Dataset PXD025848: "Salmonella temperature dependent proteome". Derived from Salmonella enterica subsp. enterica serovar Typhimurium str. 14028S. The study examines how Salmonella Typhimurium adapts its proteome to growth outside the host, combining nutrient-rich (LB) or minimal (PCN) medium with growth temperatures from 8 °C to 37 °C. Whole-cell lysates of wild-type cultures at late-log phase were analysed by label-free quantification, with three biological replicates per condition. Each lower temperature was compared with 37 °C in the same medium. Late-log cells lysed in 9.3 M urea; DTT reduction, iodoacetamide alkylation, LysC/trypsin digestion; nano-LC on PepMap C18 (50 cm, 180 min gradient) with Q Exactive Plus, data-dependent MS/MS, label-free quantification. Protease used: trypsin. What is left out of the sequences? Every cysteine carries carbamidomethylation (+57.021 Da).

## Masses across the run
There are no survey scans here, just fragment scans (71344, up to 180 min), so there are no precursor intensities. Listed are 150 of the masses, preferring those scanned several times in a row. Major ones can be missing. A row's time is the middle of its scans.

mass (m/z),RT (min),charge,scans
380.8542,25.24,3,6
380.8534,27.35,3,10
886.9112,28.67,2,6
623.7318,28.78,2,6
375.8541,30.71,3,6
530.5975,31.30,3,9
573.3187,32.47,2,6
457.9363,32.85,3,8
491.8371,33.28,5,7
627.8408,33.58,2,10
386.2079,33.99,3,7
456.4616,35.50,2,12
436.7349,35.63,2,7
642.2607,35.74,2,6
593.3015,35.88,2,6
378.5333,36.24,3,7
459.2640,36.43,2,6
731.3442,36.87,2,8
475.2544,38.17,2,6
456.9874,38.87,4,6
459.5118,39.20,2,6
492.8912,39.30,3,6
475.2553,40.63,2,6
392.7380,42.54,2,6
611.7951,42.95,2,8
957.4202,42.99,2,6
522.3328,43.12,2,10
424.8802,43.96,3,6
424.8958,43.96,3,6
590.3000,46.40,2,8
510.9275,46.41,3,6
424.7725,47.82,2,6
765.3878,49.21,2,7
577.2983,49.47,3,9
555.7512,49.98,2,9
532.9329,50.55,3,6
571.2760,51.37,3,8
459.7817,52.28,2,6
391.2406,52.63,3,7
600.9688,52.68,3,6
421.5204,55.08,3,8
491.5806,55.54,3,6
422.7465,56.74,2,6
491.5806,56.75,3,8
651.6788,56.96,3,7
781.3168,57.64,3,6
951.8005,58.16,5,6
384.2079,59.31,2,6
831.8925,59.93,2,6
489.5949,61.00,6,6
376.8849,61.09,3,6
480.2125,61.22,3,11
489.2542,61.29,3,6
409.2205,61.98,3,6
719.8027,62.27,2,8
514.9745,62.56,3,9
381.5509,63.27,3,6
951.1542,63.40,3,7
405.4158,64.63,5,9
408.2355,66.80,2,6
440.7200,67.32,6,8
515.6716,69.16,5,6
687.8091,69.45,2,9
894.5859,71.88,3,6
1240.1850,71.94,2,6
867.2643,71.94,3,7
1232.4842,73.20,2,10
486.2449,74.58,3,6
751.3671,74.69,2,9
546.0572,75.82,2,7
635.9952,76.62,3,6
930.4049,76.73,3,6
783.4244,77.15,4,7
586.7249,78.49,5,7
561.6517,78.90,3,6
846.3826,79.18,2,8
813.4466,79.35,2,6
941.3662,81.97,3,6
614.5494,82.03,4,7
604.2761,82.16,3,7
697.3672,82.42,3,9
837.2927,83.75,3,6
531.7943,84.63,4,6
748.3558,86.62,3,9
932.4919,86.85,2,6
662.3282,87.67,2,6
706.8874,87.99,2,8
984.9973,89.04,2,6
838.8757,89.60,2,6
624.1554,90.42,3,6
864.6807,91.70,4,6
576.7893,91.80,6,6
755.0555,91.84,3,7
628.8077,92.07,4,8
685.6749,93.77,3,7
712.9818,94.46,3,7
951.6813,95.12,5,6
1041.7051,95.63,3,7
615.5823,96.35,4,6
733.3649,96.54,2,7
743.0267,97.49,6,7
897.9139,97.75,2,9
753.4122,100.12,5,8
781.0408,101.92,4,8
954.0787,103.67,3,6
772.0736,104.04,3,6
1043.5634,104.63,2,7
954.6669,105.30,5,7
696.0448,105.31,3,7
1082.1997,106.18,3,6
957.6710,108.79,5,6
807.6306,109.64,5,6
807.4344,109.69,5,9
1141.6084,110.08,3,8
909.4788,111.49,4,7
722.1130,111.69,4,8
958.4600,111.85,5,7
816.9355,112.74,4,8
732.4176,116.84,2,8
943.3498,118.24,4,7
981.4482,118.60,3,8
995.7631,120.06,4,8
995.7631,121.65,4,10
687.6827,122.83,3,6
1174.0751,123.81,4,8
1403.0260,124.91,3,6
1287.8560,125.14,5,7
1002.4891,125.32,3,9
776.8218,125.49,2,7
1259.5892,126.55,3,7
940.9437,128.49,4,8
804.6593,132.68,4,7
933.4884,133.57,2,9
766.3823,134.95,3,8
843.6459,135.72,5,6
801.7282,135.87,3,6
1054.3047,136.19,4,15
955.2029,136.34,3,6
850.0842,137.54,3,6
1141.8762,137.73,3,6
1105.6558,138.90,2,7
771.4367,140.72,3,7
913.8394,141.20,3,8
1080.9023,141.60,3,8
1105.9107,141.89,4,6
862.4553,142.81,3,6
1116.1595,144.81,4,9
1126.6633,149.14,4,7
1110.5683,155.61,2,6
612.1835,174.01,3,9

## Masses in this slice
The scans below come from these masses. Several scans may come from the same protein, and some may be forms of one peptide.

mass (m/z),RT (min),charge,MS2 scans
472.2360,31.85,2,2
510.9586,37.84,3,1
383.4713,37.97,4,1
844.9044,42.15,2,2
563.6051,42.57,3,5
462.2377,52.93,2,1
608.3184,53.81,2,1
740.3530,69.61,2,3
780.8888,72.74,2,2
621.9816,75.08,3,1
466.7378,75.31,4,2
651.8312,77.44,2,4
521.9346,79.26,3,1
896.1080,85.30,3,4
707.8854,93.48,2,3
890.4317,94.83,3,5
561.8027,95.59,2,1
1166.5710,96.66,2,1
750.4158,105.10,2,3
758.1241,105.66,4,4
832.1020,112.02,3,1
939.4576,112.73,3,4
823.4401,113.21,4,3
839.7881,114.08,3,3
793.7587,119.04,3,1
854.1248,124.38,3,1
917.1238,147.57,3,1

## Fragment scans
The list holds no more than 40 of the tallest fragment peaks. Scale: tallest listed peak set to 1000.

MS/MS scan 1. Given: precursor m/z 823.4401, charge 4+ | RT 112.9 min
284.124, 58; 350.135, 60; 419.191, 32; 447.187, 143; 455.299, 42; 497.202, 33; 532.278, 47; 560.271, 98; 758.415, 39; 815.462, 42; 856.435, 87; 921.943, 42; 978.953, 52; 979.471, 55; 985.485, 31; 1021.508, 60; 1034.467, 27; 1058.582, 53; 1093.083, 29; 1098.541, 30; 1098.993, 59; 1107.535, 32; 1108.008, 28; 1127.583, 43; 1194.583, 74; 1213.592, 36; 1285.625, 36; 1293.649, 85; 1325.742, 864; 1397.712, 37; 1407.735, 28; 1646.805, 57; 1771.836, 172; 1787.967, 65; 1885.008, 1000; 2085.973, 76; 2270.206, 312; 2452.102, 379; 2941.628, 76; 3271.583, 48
Interpreted peaks:
815.462: y7
1058.582: y9 +DK
1325.742: y12 +PAV
1787.967: y16
1885.008: y17 +P
2941.628: y27
350.135: b3 +GYE
497.202: b4 +F
1194.583: b11
1293.649: b12 +V
560.271: b10-H2O^2
284.124: int PGE
447.187: int PGEY
Sequence: GYEFINDIKGGVIPGEYIPAVDKGIQEQLK, probability 90%
Another precursor seems to contribute: QQQENAGDMALADLEGFYRDAK, charge 3, m/z 824.05; its peaks: y7 856.435, y10 1213.592, y12 1397.712, y16 1771.836

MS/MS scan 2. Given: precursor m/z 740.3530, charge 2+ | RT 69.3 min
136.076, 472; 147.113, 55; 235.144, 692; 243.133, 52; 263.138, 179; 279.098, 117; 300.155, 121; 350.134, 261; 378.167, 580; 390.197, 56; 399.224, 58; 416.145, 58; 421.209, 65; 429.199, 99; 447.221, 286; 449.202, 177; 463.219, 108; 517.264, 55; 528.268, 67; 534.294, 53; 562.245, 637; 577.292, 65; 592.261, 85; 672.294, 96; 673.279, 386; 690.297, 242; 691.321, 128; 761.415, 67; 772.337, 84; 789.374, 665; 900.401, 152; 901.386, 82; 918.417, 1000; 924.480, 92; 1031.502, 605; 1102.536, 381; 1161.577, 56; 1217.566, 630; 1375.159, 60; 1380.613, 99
Interpreted peaks: no assignments
Sequence: no peptide assigned

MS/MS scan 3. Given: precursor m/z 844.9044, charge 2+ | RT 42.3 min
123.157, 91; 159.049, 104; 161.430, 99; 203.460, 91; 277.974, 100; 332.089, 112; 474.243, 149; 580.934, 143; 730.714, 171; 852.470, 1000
Interpreted peaks:
474.243: y6
852.470: y10
Sequence: GGDNYSDKPAPLGGGGAR, probability 60%

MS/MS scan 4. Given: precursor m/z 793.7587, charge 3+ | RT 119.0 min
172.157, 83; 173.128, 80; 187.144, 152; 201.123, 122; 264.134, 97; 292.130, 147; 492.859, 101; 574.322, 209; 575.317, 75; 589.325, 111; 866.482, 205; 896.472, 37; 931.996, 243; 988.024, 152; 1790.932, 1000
Interpreted peaks:
1790.932: y17
988.024: y19^2 +IA
292.130: b2 +QY
589.325: b5 +LIA
201.123: y2-NH3
264.134: a2
Sequence: QYLIAPSILSADFARLGEDTAK, probability 60%

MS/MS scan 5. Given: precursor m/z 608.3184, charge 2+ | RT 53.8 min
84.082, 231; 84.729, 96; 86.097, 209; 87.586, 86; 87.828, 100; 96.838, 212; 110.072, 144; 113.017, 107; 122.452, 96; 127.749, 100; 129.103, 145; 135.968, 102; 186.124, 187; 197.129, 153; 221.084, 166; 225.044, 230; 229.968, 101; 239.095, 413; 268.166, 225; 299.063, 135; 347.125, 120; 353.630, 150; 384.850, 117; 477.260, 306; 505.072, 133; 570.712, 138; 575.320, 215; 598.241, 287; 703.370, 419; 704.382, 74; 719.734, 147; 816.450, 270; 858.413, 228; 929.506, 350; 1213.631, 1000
Interpreted peaks:
703.370: y6
186.124: b2 +KG
84.082: imm. K-NH3
Sequence: KGETPPRMSGR, probability 50%

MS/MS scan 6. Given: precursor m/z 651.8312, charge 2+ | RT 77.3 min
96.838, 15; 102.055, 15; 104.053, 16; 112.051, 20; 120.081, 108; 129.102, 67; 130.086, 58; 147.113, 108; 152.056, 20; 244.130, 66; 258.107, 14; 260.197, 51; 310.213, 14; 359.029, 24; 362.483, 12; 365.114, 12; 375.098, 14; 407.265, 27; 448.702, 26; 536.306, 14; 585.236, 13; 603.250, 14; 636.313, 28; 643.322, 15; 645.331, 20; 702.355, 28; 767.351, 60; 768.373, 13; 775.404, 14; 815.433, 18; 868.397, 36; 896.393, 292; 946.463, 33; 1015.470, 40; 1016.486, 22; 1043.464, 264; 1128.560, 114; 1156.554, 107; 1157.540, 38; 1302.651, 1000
Interpreted peaks:
147.113: y1 +K
260.197: y2 +L
407.265: y3 +F
536.306: y4 +E
636.313: b6
767.351: b7 +M
896.393: b8 +E
448.702: b8^2
1043.464: b9 +F
1156.554: b10 +L
129.102: y1-H2O
130.086: y1-NH3
868.397: a8
1015.470: a9
643.322: parent-NH3^2
1302.651: parent
102.055: imm. E
104.053: imm. M
120.081: imm. F
Sequence: GRASYTMEFLK, probability 99%

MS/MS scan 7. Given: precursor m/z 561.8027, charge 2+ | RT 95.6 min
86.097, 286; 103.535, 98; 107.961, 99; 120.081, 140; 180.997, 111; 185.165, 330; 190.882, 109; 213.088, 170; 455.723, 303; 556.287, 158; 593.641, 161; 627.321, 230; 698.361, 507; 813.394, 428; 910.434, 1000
Interpreted peaks:
556.287: y4
627.321: y5 +A
698.361: y6 +A
813.394: y7 +D
910.434: y8 +P
455.723: y8^2
185.165: a2
213.088: int PD
86.097: imm. L/I
120.081: imm. F
Sequence: LVPDAAFSFR, probability 99%

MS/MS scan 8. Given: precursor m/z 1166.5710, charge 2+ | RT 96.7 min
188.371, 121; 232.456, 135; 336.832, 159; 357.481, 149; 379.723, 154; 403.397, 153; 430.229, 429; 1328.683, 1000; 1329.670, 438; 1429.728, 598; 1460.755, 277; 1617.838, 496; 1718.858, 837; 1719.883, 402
Interpreted peaks:
430.229: y4
1328.683: y12
1429.728: y13 +T
1718.858: y16 +TST
Sequence: GAEEGAVTSTTPFGVELQQPADK, probability 60%

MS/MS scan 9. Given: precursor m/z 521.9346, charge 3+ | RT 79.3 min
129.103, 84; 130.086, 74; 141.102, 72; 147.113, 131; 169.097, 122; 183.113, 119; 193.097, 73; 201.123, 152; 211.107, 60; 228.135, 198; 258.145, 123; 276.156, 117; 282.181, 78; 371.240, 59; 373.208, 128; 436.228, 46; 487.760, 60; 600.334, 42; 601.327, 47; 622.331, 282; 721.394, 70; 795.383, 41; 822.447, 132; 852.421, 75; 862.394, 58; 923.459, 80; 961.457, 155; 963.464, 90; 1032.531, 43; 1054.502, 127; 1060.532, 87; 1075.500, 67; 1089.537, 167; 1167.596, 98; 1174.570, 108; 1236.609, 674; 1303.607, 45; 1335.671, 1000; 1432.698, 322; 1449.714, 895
Interpreted peaks:
147.113: y1 +K
276.156: y2 +E
373.208: y3 +P
852.421: y8
923.459: y9 +A
1054.502: y10 +M
1335.671: y13 +PAL
963.464: b10
129.103: y1-H2O
130.086: y1-NH3
258.145: y2-H2O
211.107: b2-H2O
201.123: a2
282.181: int PAL
Sequence: EVPALMAGGHLDPEK, probability 99%
Another precursor seems to contribute: INVFDRSMGPAVEK, charge 3, m/z 521.61; its peaks: b2 228.135, y6 600.334, y10 1089.537, y11 1236.609, y13 1449.714

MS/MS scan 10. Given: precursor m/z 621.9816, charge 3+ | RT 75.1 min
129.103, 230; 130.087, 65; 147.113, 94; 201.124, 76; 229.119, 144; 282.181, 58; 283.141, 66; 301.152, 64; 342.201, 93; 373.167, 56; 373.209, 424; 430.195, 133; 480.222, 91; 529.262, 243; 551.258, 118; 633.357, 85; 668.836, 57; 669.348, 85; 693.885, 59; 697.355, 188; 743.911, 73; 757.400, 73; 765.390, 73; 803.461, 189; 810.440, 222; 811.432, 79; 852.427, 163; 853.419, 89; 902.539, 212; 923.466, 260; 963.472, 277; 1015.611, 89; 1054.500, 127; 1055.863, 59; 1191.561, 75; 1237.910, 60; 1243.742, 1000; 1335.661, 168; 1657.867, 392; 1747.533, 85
Against scan 9, the neutral mass is about 300.14 Da heavier. The peaks in common include scan 9's y1, y3, y8, y9, y10 and y13.
Interpreted peaks:
147.113: y1 +K
373.209: y3 +PE
852.427: y8
923.466: y9 +A
1054.500: y10 +M
1335.661: y13 +PAL
301.152: b3 +DGK
430.195: b4 +E
529.262: b5 +V
697.355: b7 +PA
810.440: b8 +L
129.103: y1-H2O
130.087: y1-NH3
283.141: b3-H2O
282.181: int PAL
Sequence: DGKEVPALMAGGHLDPEK, probability 99%

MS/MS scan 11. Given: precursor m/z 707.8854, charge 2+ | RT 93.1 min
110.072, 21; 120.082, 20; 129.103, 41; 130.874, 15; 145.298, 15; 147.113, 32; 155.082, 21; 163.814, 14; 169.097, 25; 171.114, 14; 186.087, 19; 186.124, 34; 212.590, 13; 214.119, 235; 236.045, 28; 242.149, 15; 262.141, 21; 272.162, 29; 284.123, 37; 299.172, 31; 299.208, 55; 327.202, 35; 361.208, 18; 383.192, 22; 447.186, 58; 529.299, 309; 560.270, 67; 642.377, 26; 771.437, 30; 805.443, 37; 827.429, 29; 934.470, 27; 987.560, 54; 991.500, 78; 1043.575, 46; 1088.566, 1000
Interpreted peaks:
147.113: y1 +K
262.141: y2 +D
361.208: y3 +V
529.299: y5 +PA
642.377: y6 +I
805.443: y7 +Y
934.470: y8 +E
991.500: y9 +G
1088.566: y10 +P
214.119: b3 +GGV
327.202: b4 +I
129.103: y1-H2O
186.124: a3
299.208: a4
155.082: int PG
169.097: int PA
171.114: int AV
284.123: int PGE
383.192: int PAVD
447.186: int PGEY
560.270: int PGEYI
Sequence: GGVIPGEYIPAVDK, probability 99%

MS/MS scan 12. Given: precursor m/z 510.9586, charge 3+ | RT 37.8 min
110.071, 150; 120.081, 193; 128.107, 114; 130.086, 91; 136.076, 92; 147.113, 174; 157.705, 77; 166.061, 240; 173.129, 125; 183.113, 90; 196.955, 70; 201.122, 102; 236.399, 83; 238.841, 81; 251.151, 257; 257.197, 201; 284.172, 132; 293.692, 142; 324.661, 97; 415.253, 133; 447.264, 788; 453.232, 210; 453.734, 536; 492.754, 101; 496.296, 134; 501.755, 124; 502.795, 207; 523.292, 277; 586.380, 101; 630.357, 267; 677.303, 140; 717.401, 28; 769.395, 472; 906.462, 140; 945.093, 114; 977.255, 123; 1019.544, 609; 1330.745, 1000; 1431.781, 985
Interpreted peaks:
586.380: y5
293.692: y5^2
415.253: y7^2 +KD
523.292: y9^2 +TD
630.357: y11^2 +TI
1330.745: y12 +A
1431.781: y13 +T
201.122: b2 +VT
501.755: b10^2
183.113: b2-H2O
492.754: b10-H2O^2
173.129: a2
Sequence: VTATITDKDGRVVR, probability 99%

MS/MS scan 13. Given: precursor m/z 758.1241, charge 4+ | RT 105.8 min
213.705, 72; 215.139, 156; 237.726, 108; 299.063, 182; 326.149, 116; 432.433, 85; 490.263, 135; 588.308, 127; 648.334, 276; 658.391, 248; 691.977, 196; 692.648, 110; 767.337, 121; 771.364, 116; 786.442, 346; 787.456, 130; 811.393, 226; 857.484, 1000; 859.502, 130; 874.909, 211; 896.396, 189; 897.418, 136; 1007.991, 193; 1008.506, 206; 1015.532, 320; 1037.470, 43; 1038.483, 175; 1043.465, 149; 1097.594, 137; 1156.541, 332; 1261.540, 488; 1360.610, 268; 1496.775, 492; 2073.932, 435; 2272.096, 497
Against scan 6, the neutral mass is about 1726.82 Da heavier. The peaks in common include that scan's b7, b8, b9 and b10.
Interpreted peaks:
658.391: y6
786.442: y7 +Q
857.484: y8 +A
767.337: b7
896.396: b8 +E
1043.465: b9 +F
1156.541: b10 +L
874.909: b15^2
2073.932: b18 +PNN
1037.470: b18^2
691.977: b18^3
326.149: int PNN
Sequence: GRASYTMEFLKYDDAPNNVAQAVIEAR, probability 90%

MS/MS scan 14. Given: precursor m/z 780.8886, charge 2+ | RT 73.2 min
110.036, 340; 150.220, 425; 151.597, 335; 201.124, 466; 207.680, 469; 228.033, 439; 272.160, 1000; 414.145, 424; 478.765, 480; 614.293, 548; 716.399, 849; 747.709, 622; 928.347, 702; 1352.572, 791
Interpreted peaks:
716.399: y7
201.124: b2 +SI
272.160: b3 +A
Sequence: SIAVNMNDPTNTGVK, probability 60%

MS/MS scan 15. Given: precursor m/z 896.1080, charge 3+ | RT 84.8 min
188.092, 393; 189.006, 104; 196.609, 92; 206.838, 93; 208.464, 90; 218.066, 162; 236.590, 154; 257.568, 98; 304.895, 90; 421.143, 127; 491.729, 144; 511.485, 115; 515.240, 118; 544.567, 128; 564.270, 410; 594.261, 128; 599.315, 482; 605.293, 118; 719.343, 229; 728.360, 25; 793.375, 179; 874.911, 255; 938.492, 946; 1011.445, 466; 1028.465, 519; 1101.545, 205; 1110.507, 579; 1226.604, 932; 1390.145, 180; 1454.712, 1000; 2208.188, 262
Interpreted peaks:
599.315: y6
728.360: y7 +E
938.492: y9 +PL
1028.465: b10
564.270: b11^2 +V
1226.604: b12 +V
1454.712: b14 +ID
793.375: b15^2 +M
874.911: b16^2 +Y
1011.445: b10-NH3
1110.507: b11-NH3
605.293: b12-NH3^2
719.343: b14-NH3^2
Sequence: QSGGRGQYGHVVIDMYPLEPGSNPK, probability 90%

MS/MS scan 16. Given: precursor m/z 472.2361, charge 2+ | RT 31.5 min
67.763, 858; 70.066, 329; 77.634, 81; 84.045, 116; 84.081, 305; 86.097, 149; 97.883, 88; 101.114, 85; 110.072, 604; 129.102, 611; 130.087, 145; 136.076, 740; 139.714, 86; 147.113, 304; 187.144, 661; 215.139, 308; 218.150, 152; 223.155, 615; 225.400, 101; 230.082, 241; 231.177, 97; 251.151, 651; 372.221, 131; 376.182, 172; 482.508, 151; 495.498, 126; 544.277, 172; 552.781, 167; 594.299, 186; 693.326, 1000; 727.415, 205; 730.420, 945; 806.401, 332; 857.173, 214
Interpreted peaks:
147.113: y1 +K
376.182: y3 +ND
693.326: y6 +GPY
806.401: y7 +L
251.151: b2 +HL
129.102: y1-H2O
130.087: y1-NH3
223.155: a2
70.066: imm. P
84.081: imm. K-NH3
86.097: imm. L/I
110.072: imm. H
136.076: imm. Y
Sequence: HLGPYNDK, probability 70%

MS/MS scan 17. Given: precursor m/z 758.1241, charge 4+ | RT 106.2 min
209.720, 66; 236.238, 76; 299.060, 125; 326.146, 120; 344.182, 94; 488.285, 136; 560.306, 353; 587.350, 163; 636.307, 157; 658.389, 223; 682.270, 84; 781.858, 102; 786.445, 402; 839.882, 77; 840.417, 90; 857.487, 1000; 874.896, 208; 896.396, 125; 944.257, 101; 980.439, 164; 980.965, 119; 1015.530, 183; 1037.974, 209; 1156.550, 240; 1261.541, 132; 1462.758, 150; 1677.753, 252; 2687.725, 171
Same precursor as scan 13 and at about the same time. Recurring here: that scan's b8, b10, b15^2, y6, y7 and y8.
Interpreted peaks:
488.285: y4
587.350: y5 +V
658.389: y6 +A
786.445: y7 +Q
857.487: y8 +A
636.307: b6
896.396: b8 +ME
1156.550: b10 +FL
781.858: b13^2 +KYD
1677.753: b14 +D
874.896: b15^2 +A
980.439: b17^2 +PN
326.146: int PNN
Sequence: GRASYTMEFLKYDDAPNNVAQAVIEAR, probability 90%

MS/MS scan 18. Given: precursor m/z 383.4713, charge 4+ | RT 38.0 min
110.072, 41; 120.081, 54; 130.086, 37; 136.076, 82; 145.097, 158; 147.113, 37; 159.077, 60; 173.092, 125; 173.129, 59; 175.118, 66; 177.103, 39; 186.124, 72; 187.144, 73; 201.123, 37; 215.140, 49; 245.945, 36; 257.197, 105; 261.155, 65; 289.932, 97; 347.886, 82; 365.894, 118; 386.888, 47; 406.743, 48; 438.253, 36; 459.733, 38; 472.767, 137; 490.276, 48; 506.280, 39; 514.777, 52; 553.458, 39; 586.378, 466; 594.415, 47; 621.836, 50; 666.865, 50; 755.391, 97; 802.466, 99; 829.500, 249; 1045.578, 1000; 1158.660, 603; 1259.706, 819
Interpreted peaks:
175.118: y1 +R
586.378: y5
829.500: y7 +KD
472.767: y8^2 +D
1045.578: y9 +T
1158.660: y10 +I
386.888: y10^3
1259.706: y11 +T
201.123: b2 +VT
406.743: y7-NH3^2
514.777: y9-NH3^2
173.129: a2
145.097: int TA-CO
173.092: int TA
187.144: int TI-CO
215.140: int TI
Sequence: VTATITDKDGRVVR, probability 99%

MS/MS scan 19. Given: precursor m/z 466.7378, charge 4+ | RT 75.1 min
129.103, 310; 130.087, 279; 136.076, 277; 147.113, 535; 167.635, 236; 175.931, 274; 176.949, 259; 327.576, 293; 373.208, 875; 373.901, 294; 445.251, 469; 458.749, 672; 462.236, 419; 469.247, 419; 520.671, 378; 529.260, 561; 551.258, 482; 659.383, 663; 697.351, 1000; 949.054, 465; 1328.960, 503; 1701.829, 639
Same neutral mass as scan 10, in a different charge state and at about the same time. Recurring here: that scan's b5, b7, y1 and y3.
Interpreted peaks:
147.113: y1 +K
373.208: y3 +PE
462.236: y9^2
529.260: b5
697.351: b7 +PA
129.103: y1-H2O
130.087: y1-NH3
Sequence: DGKEVPALMAGGHLDPEK, probability 90%

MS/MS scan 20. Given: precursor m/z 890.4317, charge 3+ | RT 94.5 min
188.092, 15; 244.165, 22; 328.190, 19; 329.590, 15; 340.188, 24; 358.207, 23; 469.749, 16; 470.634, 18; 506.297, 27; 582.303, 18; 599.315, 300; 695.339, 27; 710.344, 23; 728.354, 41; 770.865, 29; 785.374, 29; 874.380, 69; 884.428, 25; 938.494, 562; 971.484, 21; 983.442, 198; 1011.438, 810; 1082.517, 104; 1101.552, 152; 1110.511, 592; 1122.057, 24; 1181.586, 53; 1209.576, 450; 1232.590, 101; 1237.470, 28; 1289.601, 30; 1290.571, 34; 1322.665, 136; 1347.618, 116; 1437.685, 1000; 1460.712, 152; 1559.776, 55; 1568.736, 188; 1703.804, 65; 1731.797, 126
Relative to scan 15, this peptide measures about 17.03 Da lighter. The peaks in common include that scan's y6, y7 and y9. Moved by the same mass: that scan's b10 to 1011.438, b12 to 1209.576, b14 to 1437.685.
Interpreted peaks:
244.165: y2 +PK
358.207: y3 +N
599.315: y6 +PGS
728.354: y7 +E
938.494: y9 +PL
469.749: y9^2
1101.552: y10 +Y
1232.590: y11 +M
1347.618: y12 +D
1460.712: y13 +I
1559.776: y14 +V
874.380: b9
1011.438: b10 +H
1110.511: b11 +V
1209.576: b12 +V
1322.665: b13 +I
1437.685: b14 +D
1568.736: b15 +M
1731.797: b16 +Y
971.484: b18^2 +PL
710.344: y7-H2O
983.442: a10
1082.517: a11
1181.586: a12
1703.804: a16
884.428: parent-H2O^3
340.188: int PLE
Sequence: [Gln->pyro-Glu]-QSGGRGQYGHVVIDMYPLEPGSNPK, probability 99%

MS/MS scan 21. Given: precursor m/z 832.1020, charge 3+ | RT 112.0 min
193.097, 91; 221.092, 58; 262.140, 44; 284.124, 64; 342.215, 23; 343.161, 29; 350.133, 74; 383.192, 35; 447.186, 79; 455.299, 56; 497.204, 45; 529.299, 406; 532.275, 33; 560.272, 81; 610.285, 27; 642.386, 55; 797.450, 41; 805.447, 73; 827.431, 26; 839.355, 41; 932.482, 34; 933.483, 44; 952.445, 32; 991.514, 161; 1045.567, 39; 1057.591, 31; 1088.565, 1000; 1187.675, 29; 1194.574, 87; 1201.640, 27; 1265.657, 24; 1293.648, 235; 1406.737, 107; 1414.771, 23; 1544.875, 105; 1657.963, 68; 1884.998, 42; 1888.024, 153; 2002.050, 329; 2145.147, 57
Relative to scan 1, this peptide measures about 796.45 Da lighter. The peaks in common include that scan's b3, b4, b11 and b12. Shifted by that mass: that scan's y9 to 262.140 (y2 here), y12 to 529.299 (y5 here), y16 to 991.514 (y9 here), y17 to 1088.565 (y10 here), y27 to 2145.147 (y20 here).
Interpreted peaks:
262.140: y2 +DK
529.299: y5 +PAV
642.386: y6 +I
805.447: y7 +Y
991.514: y9 +GE
1088.565: y10 +P
1201.640: y11 +I
1414.771: y14 +GGV
1884.998: y18
2145.147: y20 +FI
221.092: b2 +GY
350.133: b3 +E
497.204: b4 +F
610.285: b5 +I
839.355: b7 +ND
952.445: b8 +I
1194.574: b11 +KGG
1293.648: b12 +V
1406.737: b13 +I
560.272: b10-H2O^2
193.097: a2
1265.657: a12
284.124: int PGE
342.215: int KGGV
343.161: int IND
383.192: int PAVD
447.186: int PGEY
Sequence: GYEFINDIKGGVIPGEYIPAVDK, probability 99%

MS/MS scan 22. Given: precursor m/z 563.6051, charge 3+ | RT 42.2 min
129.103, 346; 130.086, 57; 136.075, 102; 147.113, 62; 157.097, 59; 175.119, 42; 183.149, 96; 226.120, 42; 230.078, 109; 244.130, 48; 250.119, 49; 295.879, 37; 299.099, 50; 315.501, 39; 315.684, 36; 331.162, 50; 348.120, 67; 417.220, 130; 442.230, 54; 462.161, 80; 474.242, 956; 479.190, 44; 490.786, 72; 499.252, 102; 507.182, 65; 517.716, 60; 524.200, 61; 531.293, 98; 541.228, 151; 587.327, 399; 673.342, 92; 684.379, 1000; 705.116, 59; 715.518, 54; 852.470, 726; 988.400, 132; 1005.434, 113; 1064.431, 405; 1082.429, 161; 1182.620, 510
Interpreted peaks:
175.119: y1 +R
417.220: y5
474.242: y6 +G
587.327: y7 +L
684.379: y8 +P
852.470: y10 +PA
490.786: y11^2 +K
1182.620: y13 +SD
673.342: y14^2 +Y
230.078: b3 +GGD
507.182: b5 +NY
1005.434: b10
988.400: b10-NH3
479.190: a5
244.130: int DK
331.162: int SDK
136.075: imm. Y
Sequence: GGDNYSDKPAPLGGGGAR, probability 99%

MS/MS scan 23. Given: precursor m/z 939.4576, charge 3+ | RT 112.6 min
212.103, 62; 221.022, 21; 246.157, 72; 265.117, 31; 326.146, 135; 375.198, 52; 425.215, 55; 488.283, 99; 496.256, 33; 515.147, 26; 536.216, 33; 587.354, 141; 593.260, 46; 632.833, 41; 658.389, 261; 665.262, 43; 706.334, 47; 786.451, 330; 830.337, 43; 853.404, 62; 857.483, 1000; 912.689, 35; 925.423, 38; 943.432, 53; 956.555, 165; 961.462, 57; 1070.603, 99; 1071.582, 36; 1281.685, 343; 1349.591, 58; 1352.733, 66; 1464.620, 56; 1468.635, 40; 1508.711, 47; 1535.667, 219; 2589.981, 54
Relative to scan 13, the neutral mass is about 213.12 Da lighter. Recurring here: scan 13's y6, y7 and y8. Moved by the same mass: scan 13's b9 to 830.337 (b7 here), b10 to 943.432 (b8 here).
Interpreted peaks:
246.157: y2 +AR
375.198: y3 +E
488.283: y4 +I
587.354: y5 +V
658.389: y6 +A
786.451: y7 +Q
857.483: y8 +A
956.555: y9 +V
1070.603: y10 +N
1281.685: y12 +PN
1352.733: y13 +A
830.337: b7
943.432: b8 +L
1349.591: b11 +KYD
1464.620: b12 +D
1535.667: b13 +A
632.833: y12-NH3^2
536.216: b5-H2O
665.262: b6-H2O
925.423: b8-H2O
212.103: int PN
265.117: int YT
326.146: int PNN
425.215: int PNNV
Sequence: ASYTMEFLKYDDAPNNVAQAVIEAR, probability 99%

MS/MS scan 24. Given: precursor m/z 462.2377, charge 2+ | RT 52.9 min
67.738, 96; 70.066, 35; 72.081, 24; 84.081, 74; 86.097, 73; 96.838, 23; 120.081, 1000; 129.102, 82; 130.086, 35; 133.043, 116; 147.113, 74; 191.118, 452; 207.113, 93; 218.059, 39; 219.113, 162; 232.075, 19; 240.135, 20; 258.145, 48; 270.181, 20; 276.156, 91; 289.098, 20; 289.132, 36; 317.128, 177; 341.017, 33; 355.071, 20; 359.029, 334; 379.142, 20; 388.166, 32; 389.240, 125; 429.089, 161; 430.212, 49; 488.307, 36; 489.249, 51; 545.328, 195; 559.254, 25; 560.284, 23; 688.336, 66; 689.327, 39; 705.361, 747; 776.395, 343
Interpreted peaks:
147.113: y1 +K
276.156: y2 +E
389.240: y3 +I
488.307: y4 +V
545.328: y5 +G
705.361: y6 +C
776.395: y7 +A
219.113: b2 +FA
379.142: b3 +C
129.102: y1-H2O
130.086: y1-NH3
258.145: y2-H2O
688.336: y6-NH3
191.118: a2
218.059: int CG
232.075: int AC
270.181: int GVI
289.098: int ACG
317.128: int CGV
388.166: int ACGV
430.212: int CGVI
72.081: imm. V
84.081: imm. K-NH3
86.097: imm. L/I
120.081: imm. F
133.043: imm. C(cam)
Sequence: FACGVIEK, probability 99%

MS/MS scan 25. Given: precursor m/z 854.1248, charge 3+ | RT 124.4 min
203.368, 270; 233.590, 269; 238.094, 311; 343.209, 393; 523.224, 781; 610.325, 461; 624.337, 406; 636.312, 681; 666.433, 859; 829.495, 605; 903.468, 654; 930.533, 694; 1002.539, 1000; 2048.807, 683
Interpreted peaks:
343.209: y3 +APR
666.433: y6 +PLL
829.495: y7 +Y
930.533: y8 +T
238.094: b2 +[Carbamyl]-GH
523.224: b5 +LGD
636.312: b6 +L
903.468: b9 +PGL
1002.539: b10 +V
Sequence: [Carbamyl]-GHLGDLPGLVVNADGTATYPLLAPR, probability 35%

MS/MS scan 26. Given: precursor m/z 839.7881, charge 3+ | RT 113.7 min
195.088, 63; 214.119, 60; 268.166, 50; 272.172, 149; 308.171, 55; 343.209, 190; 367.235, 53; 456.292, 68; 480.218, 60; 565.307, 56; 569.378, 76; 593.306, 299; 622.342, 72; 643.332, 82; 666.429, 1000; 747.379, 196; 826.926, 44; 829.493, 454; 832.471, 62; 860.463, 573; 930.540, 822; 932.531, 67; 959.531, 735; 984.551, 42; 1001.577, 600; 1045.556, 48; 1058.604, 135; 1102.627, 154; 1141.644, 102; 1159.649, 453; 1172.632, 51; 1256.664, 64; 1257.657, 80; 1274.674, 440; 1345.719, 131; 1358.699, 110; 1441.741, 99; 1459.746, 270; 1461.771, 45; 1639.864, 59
Interpreted peaks:
272.172: y2 +PR
343.209: y3 +A
456.292: y4 +L
569.378: y5 +L
666.429: y6 +P
829.493: y7 +Y
930.540: y8 +T
1001.577: y9 +A
1102.627: y10 +T
1159.649: y11 +G
1274.674: y12 +D
1345.719: y13 +A
1459.746: y14 +N
195.088: b2 +GH
308.171: b3 +L
480.218: b5 +GD
593.306: b6 +L
747.379: b8 +PG
860.463: b9 +L
959.531: b10 +V
1058.604: b11 +V
1172.632: b12 +N
622.342: b13^2 +A
1358.699: b14 +D
984.551: y9-NH3
1141.644: y11-H2O
1256.664: y12-H2O
1257.657: y12-NH3
1441.741: y14-H2O
565.307: a6
832.471: a9
214.119: int VN
268.166: int LPG
367.235: int PGLV
Sequence: GHLGDLPGLVVNADGTATYPLLAPR, probability 99%

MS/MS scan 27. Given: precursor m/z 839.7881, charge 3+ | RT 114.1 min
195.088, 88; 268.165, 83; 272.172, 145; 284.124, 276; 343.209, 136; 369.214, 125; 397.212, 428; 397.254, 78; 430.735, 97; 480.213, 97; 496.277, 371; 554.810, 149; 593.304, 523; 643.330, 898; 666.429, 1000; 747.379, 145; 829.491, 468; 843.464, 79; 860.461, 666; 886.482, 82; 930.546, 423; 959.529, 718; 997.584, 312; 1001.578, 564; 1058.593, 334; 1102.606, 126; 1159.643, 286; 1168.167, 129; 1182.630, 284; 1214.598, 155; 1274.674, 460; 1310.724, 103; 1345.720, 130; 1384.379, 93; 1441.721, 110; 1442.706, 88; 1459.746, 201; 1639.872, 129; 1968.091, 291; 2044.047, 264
Same precursor as scan 26 and at about the same time. Recurring here: that scan's y6, y7, y8, y9, y11, y12, y13 and y14.
Interpreted peaks:
272.172: y2 +PR
343.209: y3 +A
666.429: y6 +PLL
829.491: y7 +Y
930.546: y8 +T
1001.578: y9 +A
1159.643: y11 +GT
1274.674: y12 +D
1345.720: y13 +A
1459.746: y14 +N
195.088: b2 +GH
593.304: b6
747.379: b8 +PG
860.461: b9 +L
430.735: b9^2
959.529: b10 +V
1058.593: b11 +V
1639.872: y16-H2O
2044.047: b21-H2O
268.165: int LPG
Sequence: GHLGDLPGLVVNADGTATYPLLAPR, probability 99%

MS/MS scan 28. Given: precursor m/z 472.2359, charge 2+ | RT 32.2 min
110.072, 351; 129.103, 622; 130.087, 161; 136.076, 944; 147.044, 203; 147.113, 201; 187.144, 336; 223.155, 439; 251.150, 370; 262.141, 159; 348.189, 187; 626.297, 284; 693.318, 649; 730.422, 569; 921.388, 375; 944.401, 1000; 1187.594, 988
Interpreted peaks:
147.113: y1 +K
262.141: y2 +D
693.318: y6
251.150: b2 +HL
129.103: y1-H2O
130.087: y1-NH3
223.155: a2
110.072: imm. H
136.076: imm. Y
Sequence: HLGPYNDK, probability 75%

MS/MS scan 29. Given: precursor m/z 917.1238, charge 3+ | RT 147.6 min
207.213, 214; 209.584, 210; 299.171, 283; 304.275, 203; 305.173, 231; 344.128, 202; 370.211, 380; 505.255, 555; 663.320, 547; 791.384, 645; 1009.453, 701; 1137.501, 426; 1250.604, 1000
Interpreted peaks:
505.255: y4
663.320: y6 +SA
791.384: y7 +Q
1009.453: y9 +SM
1137.501: y10 +Q
1250.604: y11 +L
299.171: b3 +ALN
370.211: b4 +A
344.128: int PMD
Sequence: ALNALGATPMDLMSILQSMQSAGCLR, probability 90%

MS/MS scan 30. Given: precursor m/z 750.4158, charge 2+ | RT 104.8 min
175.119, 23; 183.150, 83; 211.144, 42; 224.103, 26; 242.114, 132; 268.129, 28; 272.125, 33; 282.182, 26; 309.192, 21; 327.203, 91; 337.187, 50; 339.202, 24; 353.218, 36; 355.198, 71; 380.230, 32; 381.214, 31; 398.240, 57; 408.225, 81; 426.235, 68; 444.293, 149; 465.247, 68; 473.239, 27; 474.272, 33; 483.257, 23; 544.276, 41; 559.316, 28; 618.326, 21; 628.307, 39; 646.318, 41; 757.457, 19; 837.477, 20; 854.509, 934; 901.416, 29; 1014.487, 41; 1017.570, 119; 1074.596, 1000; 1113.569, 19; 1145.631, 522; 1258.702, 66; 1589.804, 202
Interpreted peaks:
175.119: y1 +R
444.293: y4 +LGV
559.316: y5 +D
757.457: y7 +VV
854.509: y8 +P
1017.570: y9 +Y
1074.596: y10 +G
1145.631: y11 +A
242.114: b3 +SGP
355.198: b4 +L
426.235: b5 +A
483.257: b6 +G
646.318: b7 +Y
837.477: y8-NH3
224.103: b3-H2O
337.187: b4-H2O
408.225: b5-H2O
465.247: b6-H2O
628.307: b7-H2O
327.203: a4
398.240: a5
618.326: a7
183.150: int PL-CO
211.144: int PL
282.182: int PLA
339.202: int GPLA
Sequence: SGPLAGYPVVDLGVR, probability 99%

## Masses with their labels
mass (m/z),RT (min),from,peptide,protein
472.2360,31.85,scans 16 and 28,HLGPYNDK (uncertain),"sodC1, if the peptide is right"
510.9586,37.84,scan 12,VTATITDKDGRVVR,flgD
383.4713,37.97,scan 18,VTATITDKDGRVVR,flgD
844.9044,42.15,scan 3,GGDNYSDKPAPLGGGGAR (uncertain),"sodC1, if the peptide is right"
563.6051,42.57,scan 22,GGDNYSDKPAPLGGGGAR,sodC1
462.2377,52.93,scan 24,FACGVIEK,sodC1
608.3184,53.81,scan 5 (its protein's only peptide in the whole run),KGETPPRMSGR (uncertain),"marT, if the peptide is right (rests on one peptide)"
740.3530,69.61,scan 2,unknown,-
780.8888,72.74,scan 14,SIAVNMNDPTNTGVK (uncertain),"flgD, if the peptide is right"
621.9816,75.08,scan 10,DGKEVPALMAGGHLDPEK,sodC1
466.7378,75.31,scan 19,DGKEVPALMAGGHLDPEK,sodC1
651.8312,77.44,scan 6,GRASYTMEFLK,fusA
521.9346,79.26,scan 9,EVPALMAGGHLDPEK,sodC1
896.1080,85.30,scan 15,QSGGRGQYGHVVIDMYPLEPGSNPK,fusA
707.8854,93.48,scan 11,GGVIPGEYIPAVDK,fusA
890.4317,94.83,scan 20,[Gln->pyro-Glu]-QSGGRGQYGHVVIDMYPLEPGSNPK,fusA
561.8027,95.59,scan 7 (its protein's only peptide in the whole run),LVPDAAFSFR,fre (rests on one peptide)
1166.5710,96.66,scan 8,GAEEGAVTSTTPFGVELQQPADK (uncertain),"flgD, if the peptide is right"
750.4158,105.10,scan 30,SGPLAGYPVVDLGVR,fusA
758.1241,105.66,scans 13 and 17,GRASYTMEFLKYDDAPNNVAQAVIEAR,fusA
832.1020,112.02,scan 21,GYEFINDIKGGVIPGEYIPAVDK,fusA
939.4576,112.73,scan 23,ASYTMEFLKYDDAPNNVAQAVIEAR,fusA
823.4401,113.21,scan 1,GYEFINDIKGGVIPGEYIPAVDKGIQEQLK,fusA
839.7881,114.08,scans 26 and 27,GHLGDLPGLVVNADGTATYPLLAPR,sodC1
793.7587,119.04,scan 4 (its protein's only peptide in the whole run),QYLIAPSILSADFARLGEDTAK (uncertain),"rpe, if the peptide is right (rests on one peptide)"
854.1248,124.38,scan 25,[Carbamyl]-GHLGDLPGLVVNADGTATYPLLAPR (only a guess),"sodC1, if the peptide is right"
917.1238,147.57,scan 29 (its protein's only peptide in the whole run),ALNALGATPMDLMSILQSMQSAGCLR,flgI (rests on one peptide)

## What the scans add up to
- Scans 1, 6, 11, 13, 15, 17, 20, 21, 23 and 30: 8 peptides of Elongation factor G (fusA, P0A1H3). These scans cover residues 508-577 and 676-702 of its 704 residues.
- Scans 9, 10, 19, 22, 24, 26 and 27: 5 peptides of Superoxide dismutase [Cu-Zn] 1 (sodC1, P0CW86). These scans cover residues 82-99, 111-135 and 152-177 of its 177 residues. Scans 3, 16, 25 and 28 may belong here too.